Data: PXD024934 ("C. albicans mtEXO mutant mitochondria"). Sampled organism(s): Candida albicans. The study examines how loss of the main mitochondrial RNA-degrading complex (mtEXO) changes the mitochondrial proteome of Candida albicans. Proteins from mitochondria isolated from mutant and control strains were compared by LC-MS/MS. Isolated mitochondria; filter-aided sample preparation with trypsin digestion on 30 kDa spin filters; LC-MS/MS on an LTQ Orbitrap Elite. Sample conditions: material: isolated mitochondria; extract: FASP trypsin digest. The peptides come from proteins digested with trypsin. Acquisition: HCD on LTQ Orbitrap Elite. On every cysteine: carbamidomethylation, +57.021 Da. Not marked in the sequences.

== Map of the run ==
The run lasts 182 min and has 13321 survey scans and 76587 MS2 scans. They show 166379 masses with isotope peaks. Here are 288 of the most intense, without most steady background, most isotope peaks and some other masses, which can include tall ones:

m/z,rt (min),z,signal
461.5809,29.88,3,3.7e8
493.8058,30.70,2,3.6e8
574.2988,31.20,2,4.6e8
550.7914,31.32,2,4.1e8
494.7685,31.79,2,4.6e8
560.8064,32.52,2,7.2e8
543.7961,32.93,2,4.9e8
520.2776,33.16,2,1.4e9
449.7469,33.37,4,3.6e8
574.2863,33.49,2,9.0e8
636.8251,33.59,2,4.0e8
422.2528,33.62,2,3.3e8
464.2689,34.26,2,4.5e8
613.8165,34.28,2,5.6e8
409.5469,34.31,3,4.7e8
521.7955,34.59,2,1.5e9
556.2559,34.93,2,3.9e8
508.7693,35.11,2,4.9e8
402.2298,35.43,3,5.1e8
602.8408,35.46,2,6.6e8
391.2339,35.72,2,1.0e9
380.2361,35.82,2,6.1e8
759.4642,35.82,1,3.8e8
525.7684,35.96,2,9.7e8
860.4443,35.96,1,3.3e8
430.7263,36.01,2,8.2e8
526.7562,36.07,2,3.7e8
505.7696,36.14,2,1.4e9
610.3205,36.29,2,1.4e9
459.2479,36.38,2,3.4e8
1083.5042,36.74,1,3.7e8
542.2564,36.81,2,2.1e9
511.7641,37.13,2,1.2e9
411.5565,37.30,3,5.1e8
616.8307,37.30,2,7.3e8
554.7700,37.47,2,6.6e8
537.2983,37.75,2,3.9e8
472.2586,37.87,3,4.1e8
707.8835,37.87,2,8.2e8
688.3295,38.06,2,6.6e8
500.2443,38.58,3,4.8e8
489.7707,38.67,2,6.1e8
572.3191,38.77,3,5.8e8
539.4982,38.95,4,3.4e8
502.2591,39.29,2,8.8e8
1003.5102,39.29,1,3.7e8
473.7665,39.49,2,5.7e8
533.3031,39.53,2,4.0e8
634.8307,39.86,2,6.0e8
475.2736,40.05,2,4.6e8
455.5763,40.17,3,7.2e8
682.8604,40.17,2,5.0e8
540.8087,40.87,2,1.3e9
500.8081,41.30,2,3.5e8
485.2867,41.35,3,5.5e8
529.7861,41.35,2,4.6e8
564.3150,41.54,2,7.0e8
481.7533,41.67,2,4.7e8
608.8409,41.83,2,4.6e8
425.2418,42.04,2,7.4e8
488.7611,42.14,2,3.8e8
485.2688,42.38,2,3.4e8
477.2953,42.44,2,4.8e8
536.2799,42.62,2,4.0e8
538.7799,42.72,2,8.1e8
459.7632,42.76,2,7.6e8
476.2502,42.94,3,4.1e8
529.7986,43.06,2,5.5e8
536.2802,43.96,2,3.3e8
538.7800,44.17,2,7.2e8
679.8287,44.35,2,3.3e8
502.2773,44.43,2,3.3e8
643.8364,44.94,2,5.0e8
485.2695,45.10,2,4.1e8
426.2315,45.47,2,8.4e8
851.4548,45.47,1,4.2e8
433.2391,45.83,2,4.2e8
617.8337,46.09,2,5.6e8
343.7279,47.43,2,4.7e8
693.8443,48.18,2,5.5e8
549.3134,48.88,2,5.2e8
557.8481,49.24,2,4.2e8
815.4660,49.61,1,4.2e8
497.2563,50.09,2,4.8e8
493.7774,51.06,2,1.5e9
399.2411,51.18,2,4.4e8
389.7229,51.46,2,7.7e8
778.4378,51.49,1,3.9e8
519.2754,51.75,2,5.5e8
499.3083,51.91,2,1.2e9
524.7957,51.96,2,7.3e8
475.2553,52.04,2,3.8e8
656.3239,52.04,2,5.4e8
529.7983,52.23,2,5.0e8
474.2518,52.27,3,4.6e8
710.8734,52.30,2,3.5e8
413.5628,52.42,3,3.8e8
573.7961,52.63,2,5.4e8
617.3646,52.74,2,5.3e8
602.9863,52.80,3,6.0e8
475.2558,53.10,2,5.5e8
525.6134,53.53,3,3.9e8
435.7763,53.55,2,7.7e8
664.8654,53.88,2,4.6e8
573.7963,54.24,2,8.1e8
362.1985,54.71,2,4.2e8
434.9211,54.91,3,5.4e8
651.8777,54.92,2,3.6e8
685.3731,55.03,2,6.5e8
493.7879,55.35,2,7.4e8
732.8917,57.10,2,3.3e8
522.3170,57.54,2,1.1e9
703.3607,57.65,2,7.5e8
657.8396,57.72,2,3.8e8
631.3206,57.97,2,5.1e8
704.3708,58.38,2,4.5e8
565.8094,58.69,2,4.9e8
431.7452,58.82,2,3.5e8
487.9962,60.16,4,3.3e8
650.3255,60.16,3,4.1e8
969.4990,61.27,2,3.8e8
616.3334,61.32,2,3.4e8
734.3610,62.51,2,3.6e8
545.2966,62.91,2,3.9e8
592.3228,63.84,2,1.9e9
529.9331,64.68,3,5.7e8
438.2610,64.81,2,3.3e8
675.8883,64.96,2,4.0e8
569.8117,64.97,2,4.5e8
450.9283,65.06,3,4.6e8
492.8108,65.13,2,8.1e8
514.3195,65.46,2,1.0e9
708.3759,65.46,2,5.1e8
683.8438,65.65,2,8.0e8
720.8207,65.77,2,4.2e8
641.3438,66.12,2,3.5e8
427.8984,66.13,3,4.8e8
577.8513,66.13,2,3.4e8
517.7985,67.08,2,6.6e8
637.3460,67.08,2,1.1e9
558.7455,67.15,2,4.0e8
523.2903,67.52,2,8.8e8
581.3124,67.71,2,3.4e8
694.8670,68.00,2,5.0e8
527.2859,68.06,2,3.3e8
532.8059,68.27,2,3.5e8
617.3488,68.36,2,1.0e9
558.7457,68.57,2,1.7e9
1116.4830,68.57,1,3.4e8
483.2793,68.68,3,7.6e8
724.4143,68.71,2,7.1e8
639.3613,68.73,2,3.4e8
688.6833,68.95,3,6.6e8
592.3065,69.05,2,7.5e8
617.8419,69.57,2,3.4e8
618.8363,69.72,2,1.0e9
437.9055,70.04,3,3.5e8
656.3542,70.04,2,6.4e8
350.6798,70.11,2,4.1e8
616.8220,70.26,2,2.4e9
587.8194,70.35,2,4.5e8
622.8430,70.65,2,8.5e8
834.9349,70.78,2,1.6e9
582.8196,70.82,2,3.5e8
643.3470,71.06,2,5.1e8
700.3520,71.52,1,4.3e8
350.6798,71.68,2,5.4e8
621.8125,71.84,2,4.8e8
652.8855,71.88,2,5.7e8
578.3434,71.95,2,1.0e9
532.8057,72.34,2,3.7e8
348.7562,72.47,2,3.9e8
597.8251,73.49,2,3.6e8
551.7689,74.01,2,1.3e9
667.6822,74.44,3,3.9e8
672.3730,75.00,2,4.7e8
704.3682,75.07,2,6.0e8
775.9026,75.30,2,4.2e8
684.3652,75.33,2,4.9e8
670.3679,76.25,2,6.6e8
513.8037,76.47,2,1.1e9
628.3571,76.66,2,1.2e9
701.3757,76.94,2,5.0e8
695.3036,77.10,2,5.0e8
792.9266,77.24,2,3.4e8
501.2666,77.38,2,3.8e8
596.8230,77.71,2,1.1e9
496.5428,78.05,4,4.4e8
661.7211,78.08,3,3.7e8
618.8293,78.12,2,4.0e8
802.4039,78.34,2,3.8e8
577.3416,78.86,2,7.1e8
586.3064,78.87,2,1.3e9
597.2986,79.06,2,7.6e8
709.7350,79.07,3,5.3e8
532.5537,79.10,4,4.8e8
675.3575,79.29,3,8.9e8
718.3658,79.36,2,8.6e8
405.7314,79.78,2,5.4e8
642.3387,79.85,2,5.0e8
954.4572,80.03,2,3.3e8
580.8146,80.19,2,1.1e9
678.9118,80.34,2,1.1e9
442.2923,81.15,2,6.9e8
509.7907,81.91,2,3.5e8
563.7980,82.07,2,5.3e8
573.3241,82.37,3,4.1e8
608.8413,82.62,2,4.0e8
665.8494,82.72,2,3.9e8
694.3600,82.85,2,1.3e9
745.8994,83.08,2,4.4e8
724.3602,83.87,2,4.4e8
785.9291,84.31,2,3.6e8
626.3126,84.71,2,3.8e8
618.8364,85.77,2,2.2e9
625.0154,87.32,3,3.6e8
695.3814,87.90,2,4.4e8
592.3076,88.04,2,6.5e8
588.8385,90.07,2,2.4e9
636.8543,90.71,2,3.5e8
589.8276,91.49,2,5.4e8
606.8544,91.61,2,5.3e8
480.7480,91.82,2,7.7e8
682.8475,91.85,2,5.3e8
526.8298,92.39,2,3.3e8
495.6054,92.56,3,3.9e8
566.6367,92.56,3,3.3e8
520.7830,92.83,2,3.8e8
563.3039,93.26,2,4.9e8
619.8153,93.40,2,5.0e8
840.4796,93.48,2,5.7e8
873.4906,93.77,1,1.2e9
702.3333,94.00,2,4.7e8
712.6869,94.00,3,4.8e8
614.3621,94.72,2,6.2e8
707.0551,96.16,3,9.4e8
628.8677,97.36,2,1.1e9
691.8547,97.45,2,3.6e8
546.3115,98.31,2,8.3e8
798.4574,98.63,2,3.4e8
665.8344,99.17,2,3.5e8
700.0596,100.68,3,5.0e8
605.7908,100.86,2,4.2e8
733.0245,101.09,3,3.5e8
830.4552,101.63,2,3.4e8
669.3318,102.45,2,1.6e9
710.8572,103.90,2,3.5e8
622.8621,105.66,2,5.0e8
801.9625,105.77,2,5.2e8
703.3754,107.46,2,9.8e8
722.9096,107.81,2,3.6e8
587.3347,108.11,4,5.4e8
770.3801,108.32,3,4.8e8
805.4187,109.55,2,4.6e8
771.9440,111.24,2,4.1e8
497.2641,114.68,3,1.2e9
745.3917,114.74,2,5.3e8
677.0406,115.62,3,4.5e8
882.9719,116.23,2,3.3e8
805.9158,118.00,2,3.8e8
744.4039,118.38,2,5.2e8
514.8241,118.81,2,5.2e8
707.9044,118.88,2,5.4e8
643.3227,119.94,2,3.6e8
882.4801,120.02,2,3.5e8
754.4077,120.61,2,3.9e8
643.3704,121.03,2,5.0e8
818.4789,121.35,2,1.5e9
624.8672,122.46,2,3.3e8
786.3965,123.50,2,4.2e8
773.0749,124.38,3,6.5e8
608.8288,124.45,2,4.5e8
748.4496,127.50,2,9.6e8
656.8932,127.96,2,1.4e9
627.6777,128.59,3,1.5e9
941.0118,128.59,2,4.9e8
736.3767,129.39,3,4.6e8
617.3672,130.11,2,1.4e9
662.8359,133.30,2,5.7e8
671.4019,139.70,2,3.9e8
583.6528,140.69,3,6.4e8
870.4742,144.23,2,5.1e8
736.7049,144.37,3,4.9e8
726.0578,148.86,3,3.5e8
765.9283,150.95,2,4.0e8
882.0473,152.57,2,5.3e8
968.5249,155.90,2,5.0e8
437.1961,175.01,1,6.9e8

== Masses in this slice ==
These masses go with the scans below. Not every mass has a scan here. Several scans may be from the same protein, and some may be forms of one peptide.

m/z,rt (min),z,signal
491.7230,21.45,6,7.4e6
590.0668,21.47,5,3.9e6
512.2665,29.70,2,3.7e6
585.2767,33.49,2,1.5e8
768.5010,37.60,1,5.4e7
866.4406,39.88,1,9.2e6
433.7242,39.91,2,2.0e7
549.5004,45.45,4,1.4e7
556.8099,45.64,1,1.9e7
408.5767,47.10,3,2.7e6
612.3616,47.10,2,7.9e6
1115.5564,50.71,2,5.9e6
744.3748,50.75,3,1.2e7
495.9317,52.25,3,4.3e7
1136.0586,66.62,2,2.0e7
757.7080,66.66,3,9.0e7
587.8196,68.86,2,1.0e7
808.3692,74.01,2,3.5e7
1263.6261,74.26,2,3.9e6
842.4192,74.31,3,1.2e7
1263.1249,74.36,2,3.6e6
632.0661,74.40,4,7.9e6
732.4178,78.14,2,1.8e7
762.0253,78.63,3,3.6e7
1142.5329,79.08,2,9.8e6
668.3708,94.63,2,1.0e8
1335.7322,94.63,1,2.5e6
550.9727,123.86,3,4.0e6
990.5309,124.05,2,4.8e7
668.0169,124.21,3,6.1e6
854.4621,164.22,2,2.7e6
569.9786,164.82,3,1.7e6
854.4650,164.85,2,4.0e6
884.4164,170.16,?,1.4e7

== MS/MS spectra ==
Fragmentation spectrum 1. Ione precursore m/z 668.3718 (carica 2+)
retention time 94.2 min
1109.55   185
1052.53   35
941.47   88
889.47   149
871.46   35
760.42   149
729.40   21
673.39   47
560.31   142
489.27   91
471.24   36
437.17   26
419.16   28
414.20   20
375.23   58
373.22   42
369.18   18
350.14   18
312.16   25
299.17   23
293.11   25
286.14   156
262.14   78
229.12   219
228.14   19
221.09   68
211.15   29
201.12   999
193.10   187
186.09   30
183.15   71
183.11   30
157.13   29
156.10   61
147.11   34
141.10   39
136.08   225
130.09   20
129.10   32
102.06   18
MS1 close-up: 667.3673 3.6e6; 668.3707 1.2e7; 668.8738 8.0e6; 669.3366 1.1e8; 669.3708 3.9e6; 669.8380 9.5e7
Matched peaks:
| m/z | ion |
|---|---|
| 373.22 | y3 +PTR |
| 729.40 | y6 +LQD |
| 941.47 | y8 +PD |
| 471.24 | y8++ |
| 414.20 | y7-NH3++ |
| 157.13 | a2 |
Suggested sequence: AIPLPDLQDPTR (0.90)
Probable co-eluting peptide: DIGYESIANLDK, charge 2, m/z 669.34; its peaks: y1 147.11, b2 229.12, y2 262.14, b3 286.14, y3 375.23, y4 489.27, y5 560.31, y7 760.42, y8 889.47, y9 1052.53, y10 1109.55

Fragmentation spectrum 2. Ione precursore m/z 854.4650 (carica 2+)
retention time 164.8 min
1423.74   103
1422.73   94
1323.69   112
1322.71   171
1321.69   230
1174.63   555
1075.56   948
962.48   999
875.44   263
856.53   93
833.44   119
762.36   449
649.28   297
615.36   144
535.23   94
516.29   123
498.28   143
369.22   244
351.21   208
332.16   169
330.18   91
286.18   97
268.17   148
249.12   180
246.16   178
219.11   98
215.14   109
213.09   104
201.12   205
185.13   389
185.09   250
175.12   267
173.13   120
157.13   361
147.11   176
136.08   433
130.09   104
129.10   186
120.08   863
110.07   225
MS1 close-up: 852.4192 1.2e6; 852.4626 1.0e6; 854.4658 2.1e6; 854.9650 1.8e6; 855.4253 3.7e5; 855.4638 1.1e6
Matched peaks:
| m/z | ion |
|---|---|
| 175.12 | y1 +R |
| 246.16 | y2 +A |
| 535.23 | y4 +CE |
| 649.28 | y5 +N |
| 762.36 | y6 +I |
| 875.44 | y7 +L |
| 962.48 | y8 +S |
| 1075.56 | y9 +L |
| 1174.63 | y10 +V |
| 1321.69 | y11 +F |
| 185.13 | b2 +AL |
| 286.18 | b3 +T |
| 268.17 | b3-H2O |
| 369.22 | b4-H2O |
| 516.29 | b5-H2O |
| 615.36 | b6-H2O |
| 157.13 | a2 |
| 173.13 | int LS-CO |
| 201.12 | int LS |
| 215.14 | int LT |
| 249.12 | int TF |
| 120.08 | imm. F |
Suggested sequence: ALTTFVLSLINCEAR (0.99)

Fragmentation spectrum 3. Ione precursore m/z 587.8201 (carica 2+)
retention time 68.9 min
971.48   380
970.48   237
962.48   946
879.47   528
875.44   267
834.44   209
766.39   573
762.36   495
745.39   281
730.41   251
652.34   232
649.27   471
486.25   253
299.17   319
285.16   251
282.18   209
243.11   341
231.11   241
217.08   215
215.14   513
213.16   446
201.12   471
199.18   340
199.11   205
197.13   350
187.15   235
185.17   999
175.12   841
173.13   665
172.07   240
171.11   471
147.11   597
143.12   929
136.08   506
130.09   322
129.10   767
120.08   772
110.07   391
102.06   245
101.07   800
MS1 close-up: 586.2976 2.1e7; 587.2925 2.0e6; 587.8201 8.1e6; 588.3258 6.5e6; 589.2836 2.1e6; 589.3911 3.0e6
Against scan 2, this peptide measures about 533.29 Da lighter. The peaks in common include that scan's y1, y5, y6, y7 and y8.
Matched peaks:
| m/z | ion |
|---|---|
| 175.12 | y1 +R |
| 649.27 | y5 |
| 762.36 | y6 +I |
| 875.44 | y7 +L |
| 962.48 | y8 +S |
| 213.16 | b2 +VL |
| 282.18 | b3-H2O |
| 185.17 | a2 |
| 102.06 | imm. E |
Suggested sequence: VLSLINCEAR (0.99)

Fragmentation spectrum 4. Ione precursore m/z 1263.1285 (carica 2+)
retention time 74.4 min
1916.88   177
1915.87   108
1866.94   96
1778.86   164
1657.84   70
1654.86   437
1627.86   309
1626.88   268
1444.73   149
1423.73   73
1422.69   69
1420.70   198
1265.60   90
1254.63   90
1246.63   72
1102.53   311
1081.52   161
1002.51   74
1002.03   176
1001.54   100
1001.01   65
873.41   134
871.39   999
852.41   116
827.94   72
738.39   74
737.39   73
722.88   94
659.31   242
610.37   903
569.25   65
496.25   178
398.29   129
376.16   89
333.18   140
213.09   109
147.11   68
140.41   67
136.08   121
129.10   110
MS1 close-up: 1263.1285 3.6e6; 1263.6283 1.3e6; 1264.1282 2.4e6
Matched peaks:
| m/z | ion |
|---|---|
| 147.11 | y1 +K |
| 333.18 | y3 +GE |
| 496.25 | y4 +Y |
| 659.31 | y5 +Y |
| 871.39 | y7 +PD |
| 1081.52 | y9 +PI |
| 1915.87 | y17 |
| 398.29 | b3 +IKR |
| 610.37 | b5 +PD |
| 1444.73 | b13 |
| 722.88 | b13++ |
| 1654.86 | b15 +PI |
| 827.94 | b15++ |
| 1866.94 | b17 +PD |
| 129.10 | y1-H2O |
| 1626.88 | a15 |
| 1254.63 | p-NH3++ |
| 213.09 | int PD |
| 376.16 | int PDY |
| 136.08 | imm. Y |
| 1916.88 | y17 isotope |
Suggested sequence: IKRPDPSSQSFSNPIPDYYGEK (0.90)

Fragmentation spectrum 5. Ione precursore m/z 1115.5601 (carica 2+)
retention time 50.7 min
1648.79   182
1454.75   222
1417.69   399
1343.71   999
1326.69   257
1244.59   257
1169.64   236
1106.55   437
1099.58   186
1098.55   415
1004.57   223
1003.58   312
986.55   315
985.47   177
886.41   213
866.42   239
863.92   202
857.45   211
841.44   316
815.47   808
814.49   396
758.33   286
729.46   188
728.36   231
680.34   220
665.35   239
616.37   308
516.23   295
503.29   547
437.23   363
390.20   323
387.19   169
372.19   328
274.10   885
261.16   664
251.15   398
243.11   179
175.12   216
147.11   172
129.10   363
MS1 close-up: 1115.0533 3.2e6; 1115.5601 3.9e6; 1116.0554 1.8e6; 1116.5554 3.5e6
Matched peaks:
| m/z | ion |
|---|---|
| 147.11 | y1 +K |
| 261.16 | y2 +N |
| 390.20 | y3 +E |
| 503.29 | y4 +I |
| 616.37 | y5 +I |
| 729.46 | y6 +L |
| 1003.58 | y8 +HH |
| 1343.71 | y11 +PQD |
| 857.45 | y14++ +NQQ |
| 274.10 | b3 +SAD |
| 387.19 | b4 +L |
| 516.23 | b5 +E |
| 758.33 | b7 +NQ |
| 886.41 | b8 +Q |
| 863.92 | b15++ |
| 129.10 | y1-H2O |
| 372.19 | y3-H2O |
| 986.55 | y8-NH3 |
| 1326.69 | y11-NH3 |
| 1454.75 | y12-NH3 |
| 1106.55 | p-NH3++ |
| 243.11 | int NQ |
| 251.15 | int HL |
Suggested sequence: SADLENQQPQDHHLIIENK selected as M+1 (0.99)

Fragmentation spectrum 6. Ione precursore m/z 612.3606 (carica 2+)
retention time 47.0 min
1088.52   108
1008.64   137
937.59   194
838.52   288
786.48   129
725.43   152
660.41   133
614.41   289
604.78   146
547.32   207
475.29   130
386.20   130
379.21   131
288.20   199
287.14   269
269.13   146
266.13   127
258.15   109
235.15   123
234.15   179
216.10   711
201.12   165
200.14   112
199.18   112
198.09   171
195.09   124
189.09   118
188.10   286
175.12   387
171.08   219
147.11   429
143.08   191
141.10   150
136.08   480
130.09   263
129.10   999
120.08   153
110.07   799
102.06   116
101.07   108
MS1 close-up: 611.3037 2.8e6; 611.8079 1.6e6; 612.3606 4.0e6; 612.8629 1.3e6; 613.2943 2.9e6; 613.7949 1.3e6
Matched peaks:
| m/z | ion |
|---|---|
| 147.11 | y1 +K |
| 234.15 | y2 +S |
| 475.29 | y4 +QI |
| 725.43 | y6 +IH |
| 838.52 | y7 +L |
| 937.59 | y8 +V |
| 216.10 | b2 +NT |
| 287.14 | b3 +A |
| 386.20 | b4 +V |
| 129.10 | y1-H2O |
| 130.09 | y1-NH3 |
| 198.09 | b2-H2O |
| 269.13 | b3-H2O |
| 188.10 | a2 |
| 201.12 | int IS |
| 266.13 | int HQ |
| 379.21 | int IHQ |
| 101.07 | imm. Q |
| 110.07 | imm. H |
Suggested sequence: NTAVLIHQISK (0.99)

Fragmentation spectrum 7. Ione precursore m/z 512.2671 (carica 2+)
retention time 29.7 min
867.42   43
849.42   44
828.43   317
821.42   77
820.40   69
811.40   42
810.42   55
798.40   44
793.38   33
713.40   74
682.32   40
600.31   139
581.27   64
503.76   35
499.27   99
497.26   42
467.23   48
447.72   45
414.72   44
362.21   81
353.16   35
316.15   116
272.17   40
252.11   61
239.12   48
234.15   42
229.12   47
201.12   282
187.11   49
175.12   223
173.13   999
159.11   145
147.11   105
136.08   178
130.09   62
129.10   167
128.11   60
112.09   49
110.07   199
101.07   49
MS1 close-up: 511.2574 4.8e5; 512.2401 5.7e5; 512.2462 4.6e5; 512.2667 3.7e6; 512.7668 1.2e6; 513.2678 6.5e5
Matched peaks:
| m/z | ion |
|---|---|
| 147.11 | y1 +K |
| 362.21 | y4 +ASG |
| 820.40 | b7 |
| 129.10 | y1-H2O |
| 130.09 | y1-NH3 |
| 187.11 | y2-NH3 |
| 101.07 | imm. Q |
| 112.09 | imm. R-NH3 |
Suggested sequence: TRQEFASGK (0.70)

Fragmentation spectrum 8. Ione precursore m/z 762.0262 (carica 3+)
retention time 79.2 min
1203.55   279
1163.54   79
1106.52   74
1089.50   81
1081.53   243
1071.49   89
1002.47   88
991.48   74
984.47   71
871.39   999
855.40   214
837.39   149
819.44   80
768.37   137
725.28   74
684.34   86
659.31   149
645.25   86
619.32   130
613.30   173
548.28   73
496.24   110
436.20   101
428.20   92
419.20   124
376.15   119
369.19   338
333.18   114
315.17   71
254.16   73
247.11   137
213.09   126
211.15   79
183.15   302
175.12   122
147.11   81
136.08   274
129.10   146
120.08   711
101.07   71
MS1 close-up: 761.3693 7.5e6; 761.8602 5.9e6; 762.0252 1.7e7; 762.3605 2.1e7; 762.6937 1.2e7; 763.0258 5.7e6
Against scan 4, this peptide measures about 241.19 Da lighter. The peaks in common include scan 4's y1, y3, y4, y5, y7 and y9. Shifted by that mass: scan 4's b5 to 369.19 (b3 here), b13 to 1203.55 (b11 here).
Matched peaks:
| m/z | ion |
|---|---|
| 147.11 | y1 +K |
| 333.18 | y3 +GE |
| 496.24 | y4 +Y |
| 659.31 | y5 +Y |
| 871.39 | y7 +PD |
| 436.20 | y7++ |
| 984.47 | y8 +I |
| 1081.53 | y9 +P |
| 254.16 | b2 +RP |
| 369.19 | b3 +D |
| 768.37 | b7 |
| 855.40 | b8 +S |
| 428.20 | b8++ |
| 1002.47 | b9 +F |
| 1089.50 | b10 +S |
| 1203.55 | b11 +N |
| 129.10 | y1-H2O |
| 315.17 | y3-H2O |
| 837.39 | b8-H2O |
| 419.20 | b8-H2O++ |
| 1071.49 | b10-H2O |
| 183.15 | int PI-CO |
| 211.15 | int PI |
| 213.09 | int PD |
| 376.15 | int PDY |
| 725.28 | int PDYYGE |
| 101.07 | imm. Q |
| 120.08 | imm. F |
| 136.08 | imm. Y |
Suggested sequence: RPDPSSQSFSNPIPDYYGEK (0.99)

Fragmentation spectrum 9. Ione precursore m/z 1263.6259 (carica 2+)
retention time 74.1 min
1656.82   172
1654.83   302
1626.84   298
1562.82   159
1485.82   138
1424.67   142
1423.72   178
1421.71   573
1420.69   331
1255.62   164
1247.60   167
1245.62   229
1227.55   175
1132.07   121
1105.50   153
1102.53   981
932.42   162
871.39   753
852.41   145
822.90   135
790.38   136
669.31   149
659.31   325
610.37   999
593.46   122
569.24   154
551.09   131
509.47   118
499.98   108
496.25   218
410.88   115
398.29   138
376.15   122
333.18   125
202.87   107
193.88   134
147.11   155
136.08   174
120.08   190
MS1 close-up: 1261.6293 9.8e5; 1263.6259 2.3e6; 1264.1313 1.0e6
Matched peaks:
| m/z | ion |
|---|---|
| 147.11 | y1 +K |
| 333.18 | y3 +GE |
| 496.25 | y4 +Y |
| 659.31 | y5 +Y |
| 871.39 | y7 +PD |
| 822.90 | y14++ |
| 398.29 | b3 +IKR |
| 610.37 | b5 +PD |
| 1654.83 | b15 |
| 376.15 | int PDY |
| 120.08 | imm. F |
| 136.08 | imm. Y |
Suggested sequence: IKRPDPSSQSFSNPIPDYYGEK selected as M+1 (0.90)

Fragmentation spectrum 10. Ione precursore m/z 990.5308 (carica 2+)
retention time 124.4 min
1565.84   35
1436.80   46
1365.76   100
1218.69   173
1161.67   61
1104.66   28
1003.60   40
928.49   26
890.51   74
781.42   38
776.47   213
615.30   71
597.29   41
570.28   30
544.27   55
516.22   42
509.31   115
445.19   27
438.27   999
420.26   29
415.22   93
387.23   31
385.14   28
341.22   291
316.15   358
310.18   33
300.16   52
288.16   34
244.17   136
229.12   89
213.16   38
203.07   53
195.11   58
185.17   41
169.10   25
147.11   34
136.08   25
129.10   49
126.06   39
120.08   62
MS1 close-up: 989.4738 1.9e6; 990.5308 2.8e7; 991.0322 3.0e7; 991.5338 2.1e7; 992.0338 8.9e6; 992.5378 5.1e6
Matched peaks:
| m/z | ion |
|---|---|
| 147.11 | y1 +K |
| 244.17 | y2 +P |
| 341.22 | y3 +P |
| 438.27 | y4 +P |
| 509.31 | y5 +A |
| 776.47 | y8 +PGL |
| 890.51 | y9 +N |
| 1003.60 | y10 +L |
| 1104.66 | y11 +T |
| 1161.67 | y12 +G |
| 1218.69 | y13 +G |
| 1365.76 | y14 +F |
| 1436.80 | y15 +A |
| 1565.84 | y16 +E |
| 203.07 | b2 +SD |
| 316.15 | b3 +L |
| 415.22 | b4 +V |
| 544.27 | b5 +E |
| 615.30 | b6 +A |
| 129.10 | y1-H2O |
| 420.26 | y4-H2O |
| 597.29 | b6-H2O |
| 288.16 | a3 |
| 387.23 | a4 |
| 169.10 | int AP |
| 185.17 | int LV-CO |
| 195.11 | int PP |
| 213.16 | int LV |
| 229.12 | int DL |
| 300.16 | int VEA |
| 120.08 | imm. F |
Suggested sequence: SDLVEAFGGTLNPGLAPPPK (0.99)

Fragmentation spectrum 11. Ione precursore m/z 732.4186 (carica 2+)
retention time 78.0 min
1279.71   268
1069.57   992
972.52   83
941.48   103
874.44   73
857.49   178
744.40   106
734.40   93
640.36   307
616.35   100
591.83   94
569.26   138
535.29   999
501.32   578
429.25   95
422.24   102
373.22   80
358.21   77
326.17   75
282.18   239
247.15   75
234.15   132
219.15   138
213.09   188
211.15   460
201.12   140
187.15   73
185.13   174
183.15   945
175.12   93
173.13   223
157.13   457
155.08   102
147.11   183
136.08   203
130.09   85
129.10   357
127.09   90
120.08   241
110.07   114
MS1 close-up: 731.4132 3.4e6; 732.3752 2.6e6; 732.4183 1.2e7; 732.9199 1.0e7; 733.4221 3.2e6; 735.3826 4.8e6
Compared with scan 1, this peptide measures about 128.09 Da heavier. Shifted by that mass, divided by the ion's charge: scan 1's y3 to 501.32 (y4 here), y6 to 857.49 (y7 here), y8 to 1069.57 (y9 here), y8++ to 535.29 (y9++ here).
Matched peaks:
| m/z | ion |
|---|---|
| 147.11 | y1 +K |
| 501.32 | y4 +PTR |
| 616.35 | y5 +D |
| 744.40 | y6 +Q |
| 857.49 | y7 +L |
| 429.25 | y7++ |
| 972.52 | y8 +D |
| 1069.57 | y9 +P |
| 535.29 | y9++ |
| 591.83 | y10++ +L |
| 1279.71 | y11 +P |
| 640.36 | y11++ |
| 185.13 | b2 +AI |
| 282.18 | b3 +P |
| 129.10 | y1-H2O |
| 130.09 | y1-NH3 |
| 157.13 | a2 |
| 183.15 | int IP-CO |
| 211.15 | int IP |
| 213.09 | int PD |
| 326.17 | int LPD |
| 569.26 | int PDLQD |
Suggested sequence: AIPLPDLQDPTRK (0.99)

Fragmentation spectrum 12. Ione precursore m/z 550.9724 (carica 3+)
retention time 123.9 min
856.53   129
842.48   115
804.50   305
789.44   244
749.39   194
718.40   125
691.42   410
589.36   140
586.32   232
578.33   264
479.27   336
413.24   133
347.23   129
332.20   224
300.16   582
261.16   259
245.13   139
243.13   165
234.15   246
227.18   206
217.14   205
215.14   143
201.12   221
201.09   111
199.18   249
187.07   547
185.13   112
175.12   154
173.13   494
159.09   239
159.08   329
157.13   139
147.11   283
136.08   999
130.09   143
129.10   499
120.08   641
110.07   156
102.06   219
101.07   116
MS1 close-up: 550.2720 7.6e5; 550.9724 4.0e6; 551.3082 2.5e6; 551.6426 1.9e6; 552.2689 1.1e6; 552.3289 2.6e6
Matched peaks:
| m/z | ion |
|---|---|
| 147.11 | y1 +K |
| 234.15 | y2 +S |
| 347.23 | y3 +L |
| 589.36 | y5 +LE |
| 718.40 | y6 +E |
| 789.44 | y7 +A |
| 479.27 | y12+++ |
| 586.32 | b5 |
| 749.39 | b6 +Y |
| 129.10 | y1-H2O |
| 130.09 | y1-NH3 |
| 101.07 | imm. Q |
| 102.06 | imm. E |
| 136.08 | imm. Y |
Suggested sequence: KSLQEYLAELELSK (0.99)

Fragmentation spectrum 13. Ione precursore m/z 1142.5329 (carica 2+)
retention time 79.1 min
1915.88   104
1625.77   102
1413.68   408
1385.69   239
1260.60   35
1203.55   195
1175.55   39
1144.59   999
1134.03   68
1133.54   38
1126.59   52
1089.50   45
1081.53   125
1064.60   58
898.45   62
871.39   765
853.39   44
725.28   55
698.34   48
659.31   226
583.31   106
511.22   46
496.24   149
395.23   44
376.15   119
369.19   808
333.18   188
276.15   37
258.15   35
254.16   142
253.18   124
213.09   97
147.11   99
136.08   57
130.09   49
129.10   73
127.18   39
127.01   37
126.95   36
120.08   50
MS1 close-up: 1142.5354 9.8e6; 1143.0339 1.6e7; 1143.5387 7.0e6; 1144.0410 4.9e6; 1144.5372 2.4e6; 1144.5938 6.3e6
The same neutral mass as scan 8, at another charge and at about the same time. Recurring here: that scan's b3, b10, b11, y1, y3, y5, y7 and y9.
Matched peaks:
| m/z | ion |
|---|---|
| 147.11 | y1 +K |
| 276.15 | y2 +E |
| 333.18 | y3 +G |
| 659.31 | y5 +YY |
| 871.39 | y7 +PD |
| 1081.53 | y9 +PI |
| 1915.88 | y17 |
| 254.16 | b2 +RP |
| 369.19 | b3 +D |
| 1089.50 | b10 |
| 1203.55 | b11 +N |
| 1413.68 | b13 +PI |
| 1625.77 | b15 +PD |
| 129.10 | y1-H2O |
| 130.09 | y1-NH3 |
| 258.15 | y2-H2O |
| 853.39 | y7-H2O |
| 698.34 | b13-H2O++ |
| 1175.55 | a11 |
| 1385.69 | a13 |
| 1134.03 | p-NH3++ |
| 213.09 | int PD |
| 376.15 | int PDY |
| 725.28 | int PDYYGE |
| 120.08 | imm. F |
| 136.08 | imm. Y |
Suggested sequence: RPDPSSQSFSNPIPDYYGEK (0.99)

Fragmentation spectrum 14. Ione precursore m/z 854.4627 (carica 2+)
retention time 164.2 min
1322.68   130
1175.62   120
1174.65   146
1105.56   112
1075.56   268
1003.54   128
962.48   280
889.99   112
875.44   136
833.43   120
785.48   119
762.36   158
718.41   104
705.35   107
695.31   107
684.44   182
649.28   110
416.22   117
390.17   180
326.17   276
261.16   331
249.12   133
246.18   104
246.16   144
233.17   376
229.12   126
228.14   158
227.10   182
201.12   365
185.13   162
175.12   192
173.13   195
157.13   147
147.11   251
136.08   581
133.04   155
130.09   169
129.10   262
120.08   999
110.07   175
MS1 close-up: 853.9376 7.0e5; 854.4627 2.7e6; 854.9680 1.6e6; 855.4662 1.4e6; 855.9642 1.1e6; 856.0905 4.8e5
Same precursor as scan 2. Recurring here: that scan's y1, y2, y5, y6, y7, y8, y9 and y10.
Matched peaks:
| m/z | ion |
|---|---|
| 175.12 | y1 +R |
| 246.16 | y2 +A |
| 649.28 | y5 +NCE |
| 762.36 | y6 +I |
| 875.44 | y7 +L |
| 962.48 | y8 +S |
| 1075.56 | y9 +L |
| 1174.65 | y10 +V |
| 185.13 | b2 +AL |
| 157.13 | a2 |
| 120.08 | imm. F |
| 133.04 | imm. C(cam) |
Suggested sequence: ALTTFVLSLINCEAR (0.99)

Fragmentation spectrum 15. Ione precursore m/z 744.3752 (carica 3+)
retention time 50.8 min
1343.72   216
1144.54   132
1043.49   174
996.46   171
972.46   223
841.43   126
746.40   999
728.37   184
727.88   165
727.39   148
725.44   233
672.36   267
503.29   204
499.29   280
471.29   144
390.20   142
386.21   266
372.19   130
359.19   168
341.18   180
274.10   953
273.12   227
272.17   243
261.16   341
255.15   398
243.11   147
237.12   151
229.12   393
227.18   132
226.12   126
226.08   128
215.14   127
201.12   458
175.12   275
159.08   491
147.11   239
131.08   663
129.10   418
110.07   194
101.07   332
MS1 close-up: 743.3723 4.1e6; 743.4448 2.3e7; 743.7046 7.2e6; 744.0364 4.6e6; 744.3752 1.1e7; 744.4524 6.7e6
Matched peaks:
| m/z | ion |
|---|---|
| 147.11 | y1 +K |
| 261.16 | y2 +N |
| 131.08 | y2++ |
| 390.20 | y3 +E |
| 503.29 | y4 +I |
| 1343.72 | y11 |
| 672.36 | y11++ |
| 159.08 | b2 +SA |
| 274.10 | b3 +D |
| 129.10 | y1-H2O |
| 372.19 | y3-H2O |
| 727.39 | y12-H2O++ |
| 727.88 | y12-NH3++ |
| 101.07 | imm. Q |
| 110.07 | imm. H |
Suggested sequence: SADLENQQPQDHHLIIENK selected as M+2 (0.90)

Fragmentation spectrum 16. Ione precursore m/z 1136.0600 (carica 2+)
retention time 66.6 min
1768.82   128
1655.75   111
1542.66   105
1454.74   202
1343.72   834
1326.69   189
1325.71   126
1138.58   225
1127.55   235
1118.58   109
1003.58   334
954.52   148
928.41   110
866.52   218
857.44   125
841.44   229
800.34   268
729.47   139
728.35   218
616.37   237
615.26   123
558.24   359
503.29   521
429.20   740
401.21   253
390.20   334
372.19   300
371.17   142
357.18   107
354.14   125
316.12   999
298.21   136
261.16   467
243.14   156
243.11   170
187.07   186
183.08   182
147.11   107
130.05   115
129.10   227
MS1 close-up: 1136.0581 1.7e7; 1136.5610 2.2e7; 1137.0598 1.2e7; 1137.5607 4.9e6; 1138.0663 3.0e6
Matched peaks:
| m/z | ion |
|---|---|
| 147.11 | y1 +K |
| 261.16 | y2 +N |
| 390.20 | y3 +E |
| 503.29 | y4 +I |
| 616.37 | y5 +I |
| 866.52 | y7 +HL |
| 1003.58 | y8 +H |
| 1343.72 | y11 +PQD |
| 857.44 | y14++ +NQQ |
| 130.05 | b1 +(ac)-S |
| 316.12 | b3 +AD |
| 429.20 | b4 +L |
| 558.24 | b5 +E |
| 800.34 | b7 +NQ |
| 928.41 | b8 +Q |
| 1542.66 | b13 |
| 1655.75 | b14 +L |
| 1768.82 | b15 +I |
| 129.10 | y1-H2O |
| 372.19 | y3-H2O |
| 1325.71 | y11-H2O |
| 1326.69 | y11-NH3 |
| 1454.74 | y12-NH3 |
| 183.08 | b2-H2O |
| 401.21 | a4 |
| 1127.55 | p-NH3++ |
| 187.07 | int AD |
| 243.11 | int NQ |
| 243.14 | int LE |
| 357.18 | int LEN |
| 371.17 | int NQQ |
| 615.26 | int PQDHH |
| 728.35 | int PQDHHL |
Suggested sequence: (ac)-SADLENQQPQDHHLIIENK (0.99)

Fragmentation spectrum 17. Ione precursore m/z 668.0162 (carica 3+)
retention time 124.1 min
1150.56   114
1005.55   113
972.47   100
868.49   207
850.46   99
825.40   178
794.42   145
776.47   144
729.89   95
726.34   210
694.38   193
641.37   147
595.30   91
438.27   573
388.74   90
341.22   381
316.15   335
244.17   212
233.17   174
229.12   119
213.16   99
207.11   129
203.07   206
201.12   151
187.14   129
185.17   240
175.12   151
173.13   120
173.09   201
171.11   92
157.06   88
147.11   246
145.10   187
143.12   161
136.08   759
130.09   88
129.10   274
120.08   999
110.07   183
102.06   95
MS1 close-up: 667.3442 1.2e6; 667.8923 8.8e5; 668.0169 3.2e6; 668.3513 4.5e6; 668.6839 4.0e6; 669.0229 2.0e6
Matched peaks: -
Suggested sequence: not identified

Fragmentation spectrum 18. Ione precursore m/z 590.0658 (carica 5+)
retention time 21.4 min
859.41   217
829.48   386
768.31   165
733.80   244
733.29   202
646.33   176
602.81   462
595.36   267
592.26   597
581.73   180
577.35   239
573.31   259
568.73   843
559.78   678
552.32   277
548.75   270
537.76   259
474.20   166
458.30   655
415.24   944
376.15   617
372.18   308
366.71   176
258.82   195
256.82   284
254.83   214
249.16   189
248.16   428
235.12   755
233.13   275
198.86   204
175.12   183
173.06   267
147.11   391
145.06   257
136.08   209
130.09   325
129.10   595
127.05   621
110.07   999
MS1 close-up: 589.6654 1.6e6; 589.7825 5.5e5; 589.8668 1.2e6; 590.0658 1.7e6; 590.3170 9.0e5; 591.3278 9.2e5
Matched peaks:
| m/z | ion |
|---|---|
| 147.11 | y1 +K |
| 248.16 | y2 +T |
| 458.30 | y4 +PI |
| 595.36 | y5 +H |
| 366.71 | y6++ +H |
| 829.48 | y7 +P |
| 415.24 | y7++ |
| 602.81 | y10++ +PYD |
| 646.33 | y11++ +S |
| 173.06 | b2 +GD |
| 733.29 | b13++ |
| 129.10 | y1-H2O |
| 130.09 | y1-NH3 |
| 577.35 | y5-H2O |
| 145.06 | a2 |
| 235.12 | int PH |
| 372.18 | int PHH |
| 376.15 | int PYD |
| 110.07 | imm. H |
| 136.08 | imm. Y |
| 733.80 | b13++ isotope |
Suggested sequence: GDNSSNHHHHNNNSTSPYDPHHPITK selected as M+2 (0.75)

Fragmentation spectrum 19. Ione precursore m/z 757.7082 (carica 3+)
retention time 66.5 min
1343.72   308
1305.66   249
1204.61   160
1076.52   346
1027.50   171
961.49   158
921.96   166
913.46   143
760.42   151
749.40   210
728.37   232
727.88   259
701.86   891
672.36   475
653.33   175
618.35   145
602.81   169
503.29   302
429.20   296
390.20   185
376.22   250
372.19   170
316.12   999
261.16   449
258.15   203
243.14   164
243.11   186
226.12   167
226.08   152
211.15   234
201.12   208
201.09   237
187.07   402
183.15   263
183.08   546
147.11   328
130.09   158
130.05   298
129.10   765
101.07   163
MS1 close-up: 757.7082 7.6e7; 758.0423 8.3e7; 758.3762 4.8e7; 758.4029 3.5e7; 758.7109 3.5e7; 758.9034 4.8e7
Same neutral mass as scan 16, at another charge and at about the same time. Recurring here: scan 16's b1, b3, b4, y1, y2, y3, y4 and y11.
Matched peaks:
| m/z | ion |
|---|---|
| 147.11 | y1 +K |
| 261.16 | y2 +N |
| 390.20 | y3 +E |
| 503.29 | y4 +I |
| 1343.72 | y11 |
| 672.36 | y11++ |
| 921.96 | y15++ |
| 130.05 | b1 +(ac)-S |
| 201.09 | b2 +A |
| 316.12 | b3 +D |
| 429.20 | b4 +L |
| 129.10 | y1-H2O |
| 130.09 | y1-NH3 |
| 372.19 | y3-H2O |
| 727.88 | y12-NH3++ |
| 913.46 | y15-NH3++ |
| 1027.50 | y17-NH3++ |
| 183.08 | b2-H2O |
| 187.07 | int AD |
| 226.12 | int QP |
| 243.11 | int NQ |
| 243.14 | int LE |
| 101.07 | imm. Q |
Suggested sequence: (ac)-SADLENQQPQDHHLIIENK (0.99)
Probable co-eluting peptide: LPTKDDIDELTQK, charge 2, m/z 758.40; its peaks: b2 211.15, y3 376.22, y5 618.35, y8 961.49, y9 1076.52, y10 1204.61, y11 1305.66

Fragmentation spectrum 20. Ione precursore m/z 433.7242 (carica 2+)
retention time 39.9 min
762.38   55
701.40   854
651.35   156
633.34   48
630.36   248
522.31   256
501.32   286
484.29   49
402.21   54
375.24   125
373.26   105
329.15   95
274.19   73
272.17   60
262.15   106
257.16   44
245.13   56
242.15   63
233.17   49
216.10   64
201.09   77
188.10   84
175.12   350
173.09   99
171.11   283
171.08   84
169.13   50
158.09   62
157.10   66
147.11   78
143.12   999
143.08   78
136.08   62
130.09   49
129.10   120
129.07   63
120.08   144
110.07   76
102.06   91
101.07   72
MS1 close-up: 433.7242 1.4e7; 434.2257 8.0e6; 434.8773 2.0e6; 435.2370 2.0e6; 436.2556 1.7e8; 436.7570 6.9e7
Matched peaks:
| m/z | ion |
|---|---|
| 175.12 | y1 +R |
| 262.15 | y2 +S |
| 375.24 | y3 +L |
| 522.31 | y4 +F |
| 651.35 | y5 +E |
| 216.10 | b2 +NT |
| 158.09 | y1-NH3 |
| 245.13 | y2-NH3 |
| 633.34 | y5-H2O |
| 188.10 | a2 |
| 102.06 | imm. E |
| 120.08 | imm. F |
Suggested sequence: NTEFLSR (0.99)

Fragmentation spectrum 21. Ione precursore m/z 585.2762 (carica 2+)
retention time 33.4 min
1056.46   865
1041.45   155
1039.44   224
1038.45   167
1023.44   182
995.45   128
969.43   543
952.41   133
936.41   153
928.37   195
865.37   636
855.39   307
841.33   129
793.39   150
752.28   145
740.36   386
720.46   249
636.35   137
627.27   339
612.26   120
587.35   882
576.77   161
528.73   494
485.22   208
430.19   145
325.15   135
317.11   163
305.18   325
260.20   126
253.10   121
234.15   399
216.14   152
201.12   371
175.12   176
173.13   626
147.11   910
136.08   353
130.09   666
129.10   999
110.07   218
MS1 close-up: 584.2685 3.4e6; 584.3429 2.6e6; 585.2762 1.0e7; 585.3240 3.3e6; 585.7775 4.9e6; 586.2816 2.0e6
Matched peaks: -
Suggested sequence: unknown

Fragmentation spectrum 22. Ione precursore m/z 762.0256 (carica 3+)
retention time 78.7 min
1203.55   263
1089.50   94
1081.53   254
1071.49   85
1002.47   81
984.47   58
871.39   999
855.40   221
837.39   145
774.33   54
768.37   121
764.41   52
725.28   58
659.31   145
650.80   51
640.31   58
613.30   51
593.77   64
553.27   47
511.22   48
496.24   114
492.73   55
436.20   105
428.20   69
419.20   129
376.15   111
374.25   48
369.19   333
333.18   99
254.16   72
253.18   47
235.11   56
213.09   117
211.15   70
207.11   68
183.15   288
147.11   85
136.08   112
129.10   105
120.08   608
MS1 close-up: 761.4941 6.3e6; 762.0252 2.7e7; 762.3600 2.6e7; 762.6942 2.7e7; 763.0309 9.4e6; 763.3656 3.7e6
Same precursor as scan 8. The peaks in common include that scan's y1, y3, y4, y5, y7, y7++, y8 and y9.
Matched peaks:
| m/z | ion |
|---|---|
| 147.11 | y1 +K |
| 333.18 | y3 +GE |
| 496.24 | y4 +Y |
| 659.31 | y5 +Y |
| 774.33 | y6 +D |
| 871.39 | y7 +P |
| 436.20 | y7++ |
| 984.47 | y8 +I |
| 1081.53 | y9 +P |
| 254.16 | b2 +RP |
| 369.19 | b3 +D |
| 553.27 | b5 +PS |
| 640.31 | b6 +S |
| 768.37 | b7 +Q |
| 855.40 | b8 +S |
| 428.20 | b8++ |
| 1002.47 | b9 +F |
| 1089.50 | b10 +S |
| 1203.55 | b11 +N |
| 650.80 | b12++ +P |
| 129.10 | y1-H2O |
| 837.39 | b8-H2O |
| 419.20 | b8-H2O++ |
| 1071.49 | b10-H2O |
| 183.15 | int PI-CO |
| 207.11 | int SF-CO |
| 211.15 | int PI |
| 213.09 | int PD |
| 235.11 | int SF |
| 376.15 | int PDY |
| 725.28 | int PDYYGE |
| 120.08 | imm. F |
| 136.08 | imm. Y |
Suggested sequence: RPDPSSQSFSNPIPDYYGEK (0.99)

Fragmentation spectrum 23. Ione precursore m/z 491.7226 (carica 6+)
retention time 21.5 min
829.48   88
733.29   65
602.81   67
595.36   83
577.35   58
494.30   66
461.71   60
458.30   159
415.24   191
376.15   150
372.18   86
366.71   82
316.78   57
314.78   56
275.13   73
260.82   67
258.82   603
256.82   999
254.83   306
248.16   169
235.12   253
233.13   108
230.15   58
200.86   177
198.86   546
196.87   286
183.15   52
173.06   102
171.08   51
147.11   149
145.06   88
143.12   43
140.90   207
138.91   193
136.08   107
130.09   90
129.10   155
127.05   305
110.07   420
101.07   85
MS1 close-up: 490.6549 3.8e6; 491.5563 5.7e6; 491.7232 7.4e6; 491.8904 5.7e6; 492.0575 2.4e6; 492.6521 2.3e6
Matched peaks:
| m/z | ion |
|---|---|
| 147.11 | y1 +K |
| 248.16 | y2 +T |
| 458.30 | y4 +PI |
| 595.36 | y5 +H |
| 366.71 | y6++ +H |
| 829.48 | y7 +P |
| 415.24 | y7++ |
| 602.81 | y10++ +PYD |
| 173.06 | b2 +GD |
| 733.29 | b13++ |
| 129.10 | y1-H2O |
| 130.09 | y1-NH3 |
| 230.15 | y2-H2O |
| 577.35 | y5-H2O |
| 145.06 | a2 |
| 372.18 | int PHH |
| 376.15 | int PYD |
| 110.07 | imm. H |
| 136.08 | imm. Y |
Suggested sequence: GDNSSNHHHHNNNSTSPYDPHHPITK selected as M+1 (0.85)

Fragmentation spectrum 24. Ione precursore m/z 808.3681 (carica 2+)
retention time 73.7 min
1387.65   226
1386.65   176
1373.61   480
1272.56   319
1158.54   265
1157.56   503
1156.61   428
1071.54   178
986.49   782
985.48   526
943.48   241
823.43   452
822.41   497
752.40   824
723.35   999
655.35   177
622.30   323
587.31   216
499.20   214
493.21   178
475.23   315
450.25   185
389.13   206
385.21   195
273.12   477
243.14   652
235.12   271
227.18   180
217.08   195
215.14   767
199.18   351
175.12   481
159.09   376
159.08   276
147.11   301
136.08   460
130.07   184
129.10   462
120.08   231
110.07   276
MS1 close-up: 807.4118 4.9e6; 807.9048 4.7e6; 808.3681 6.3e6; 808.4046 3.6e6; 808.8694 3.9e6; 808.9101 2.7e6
Matched peaks:
| m/z | ion |
|---|---|
| 175.12 | y1 +R |
| 475.23 | y4 +GNE |
| 622.30 | y5 +F |
| 723.35 | y6 +T |
| 822.41 | y7 +V |
| 985.48 | y8 +Y |
| 1272.56 | y11 +DGD |
| 1373.61 | y12 +T |
| 243.14 | b2 +IE |
| 215.14 | a2 |
| 217.08 | int TD |
| 389.13 | int TDGD |
| 120.08 | imm. F |
| 136.08 | imm. Y |
Suggested sequence: IETDGDYVTFGNER (0.99)

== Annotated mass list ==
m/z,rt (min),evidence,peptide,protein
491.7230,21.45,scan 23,GDNSSNHHHHNNNSTSPYDPHHPITK selected as M+1,FRP3
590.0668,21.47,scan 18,GDNSSNHHHHNNNSTSPYDPHHPITK selected as M+2 (uncertain),"FRP3, if the peptide is right"
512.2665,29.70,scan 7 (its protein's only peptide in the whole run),TRQEFASGK (uncertain),"UTP25, if the peptide is right (rests on one peptide)"
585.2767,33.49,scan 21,not assigned,-
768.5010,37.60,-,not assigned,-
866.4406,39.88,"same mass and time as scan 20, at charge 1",NTEFLSR,PAM17
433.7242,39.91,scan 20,NTEFLSR,PAM17
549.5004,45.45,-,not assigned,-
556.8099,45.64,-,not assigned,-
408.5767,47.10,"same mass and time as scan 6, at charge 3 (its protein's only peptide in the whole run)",NTAVLIHQISK,ERB1 (rests on one peptide)
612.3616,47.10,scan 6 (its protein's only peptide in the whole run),NTAVLIHQISK,ERB1 (rests on one peptide)
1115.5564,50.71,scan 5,SADLENQQPQDHHLIIENK selected as M+1,FRP3
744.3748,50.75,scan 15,SADLENQQPQDHHLIIENK selected as M+2,FRP3
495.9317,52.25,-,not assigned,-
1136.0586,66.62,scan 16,(ac)-SADLENQQPQDHHLIIENK,FRP3
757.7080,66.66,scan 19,(ac)-SADLENQQPQDHHLIIENK,FRP3
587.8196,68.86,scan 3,VLSLINCEAR,FRP3
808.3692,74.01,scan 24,IETDGDYVTFGNER,FRP3
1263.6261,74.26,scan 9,IKRPDPSSQSFSNPIPDYYGEK selected as M+1,PAM17
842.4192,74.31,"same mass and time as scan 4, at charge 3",IKRPDPSSQSFSNPIPDYYGEK,PAM17
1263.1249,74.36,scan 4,IKRPDPSSQSFSNPIPDYYGEK,PAM17
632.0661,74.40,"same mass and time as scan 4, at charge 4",IKRPDPSSQSFSNPIPDYYGEK,PAM17
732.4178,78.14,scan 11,AIPLPDLQDPTRK,FRP3
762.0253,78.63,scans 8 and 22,RPDPSSQSFSNPIPDYYGEK,PAM17
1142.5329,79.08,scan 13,RPDPSSQSFSNPIPDYYGEK,PAM17
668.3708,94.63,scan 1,AIPLPDLQDPTR,FRP3
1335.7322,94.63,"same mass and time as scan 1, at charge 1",AIPLPDLQDPTR,FRP3
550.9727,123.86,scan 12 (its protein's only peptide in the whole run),KSLQEYLAELELSK,Guanine nucleotide exchange factor in Golgi transport N-terminal family protein (A0A8H6F5K4) (rests on one peptide)
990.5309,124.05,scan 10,SDLVEAFGGTLNPGLAPPPK,FRP3
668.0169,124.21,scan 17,not assigned,-
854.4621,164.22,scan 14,ALTTFVLSLINCEAR,FRP3
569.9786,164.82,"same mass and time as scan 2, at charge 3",ALTTFVLSLINCEAR,FRP3
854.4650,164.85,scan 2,ALTTFVLSLINCEAR,FRP3
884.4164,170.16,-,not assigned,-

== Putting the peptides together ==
- Scans 1, 2, 3, 5, 10, 11, 14, 15, 16, 19, 23 and 24: 8 peptides of Ammonium permease (FRP3, A0A1D8PHP8). These scans cover residues 2-60, 64-83, 98-112 and 271-283 of its 285 residues. Scan 18 may belong here too.
- Scans 4, 8, 9, 13, 20 and 22: 3 peptides of Presequence translocated-associated motor subunit PAM17, mitochondrial (PAM17, Q5AEM8). These scans cover residues 130-136 and 139-160 of its 185 residues.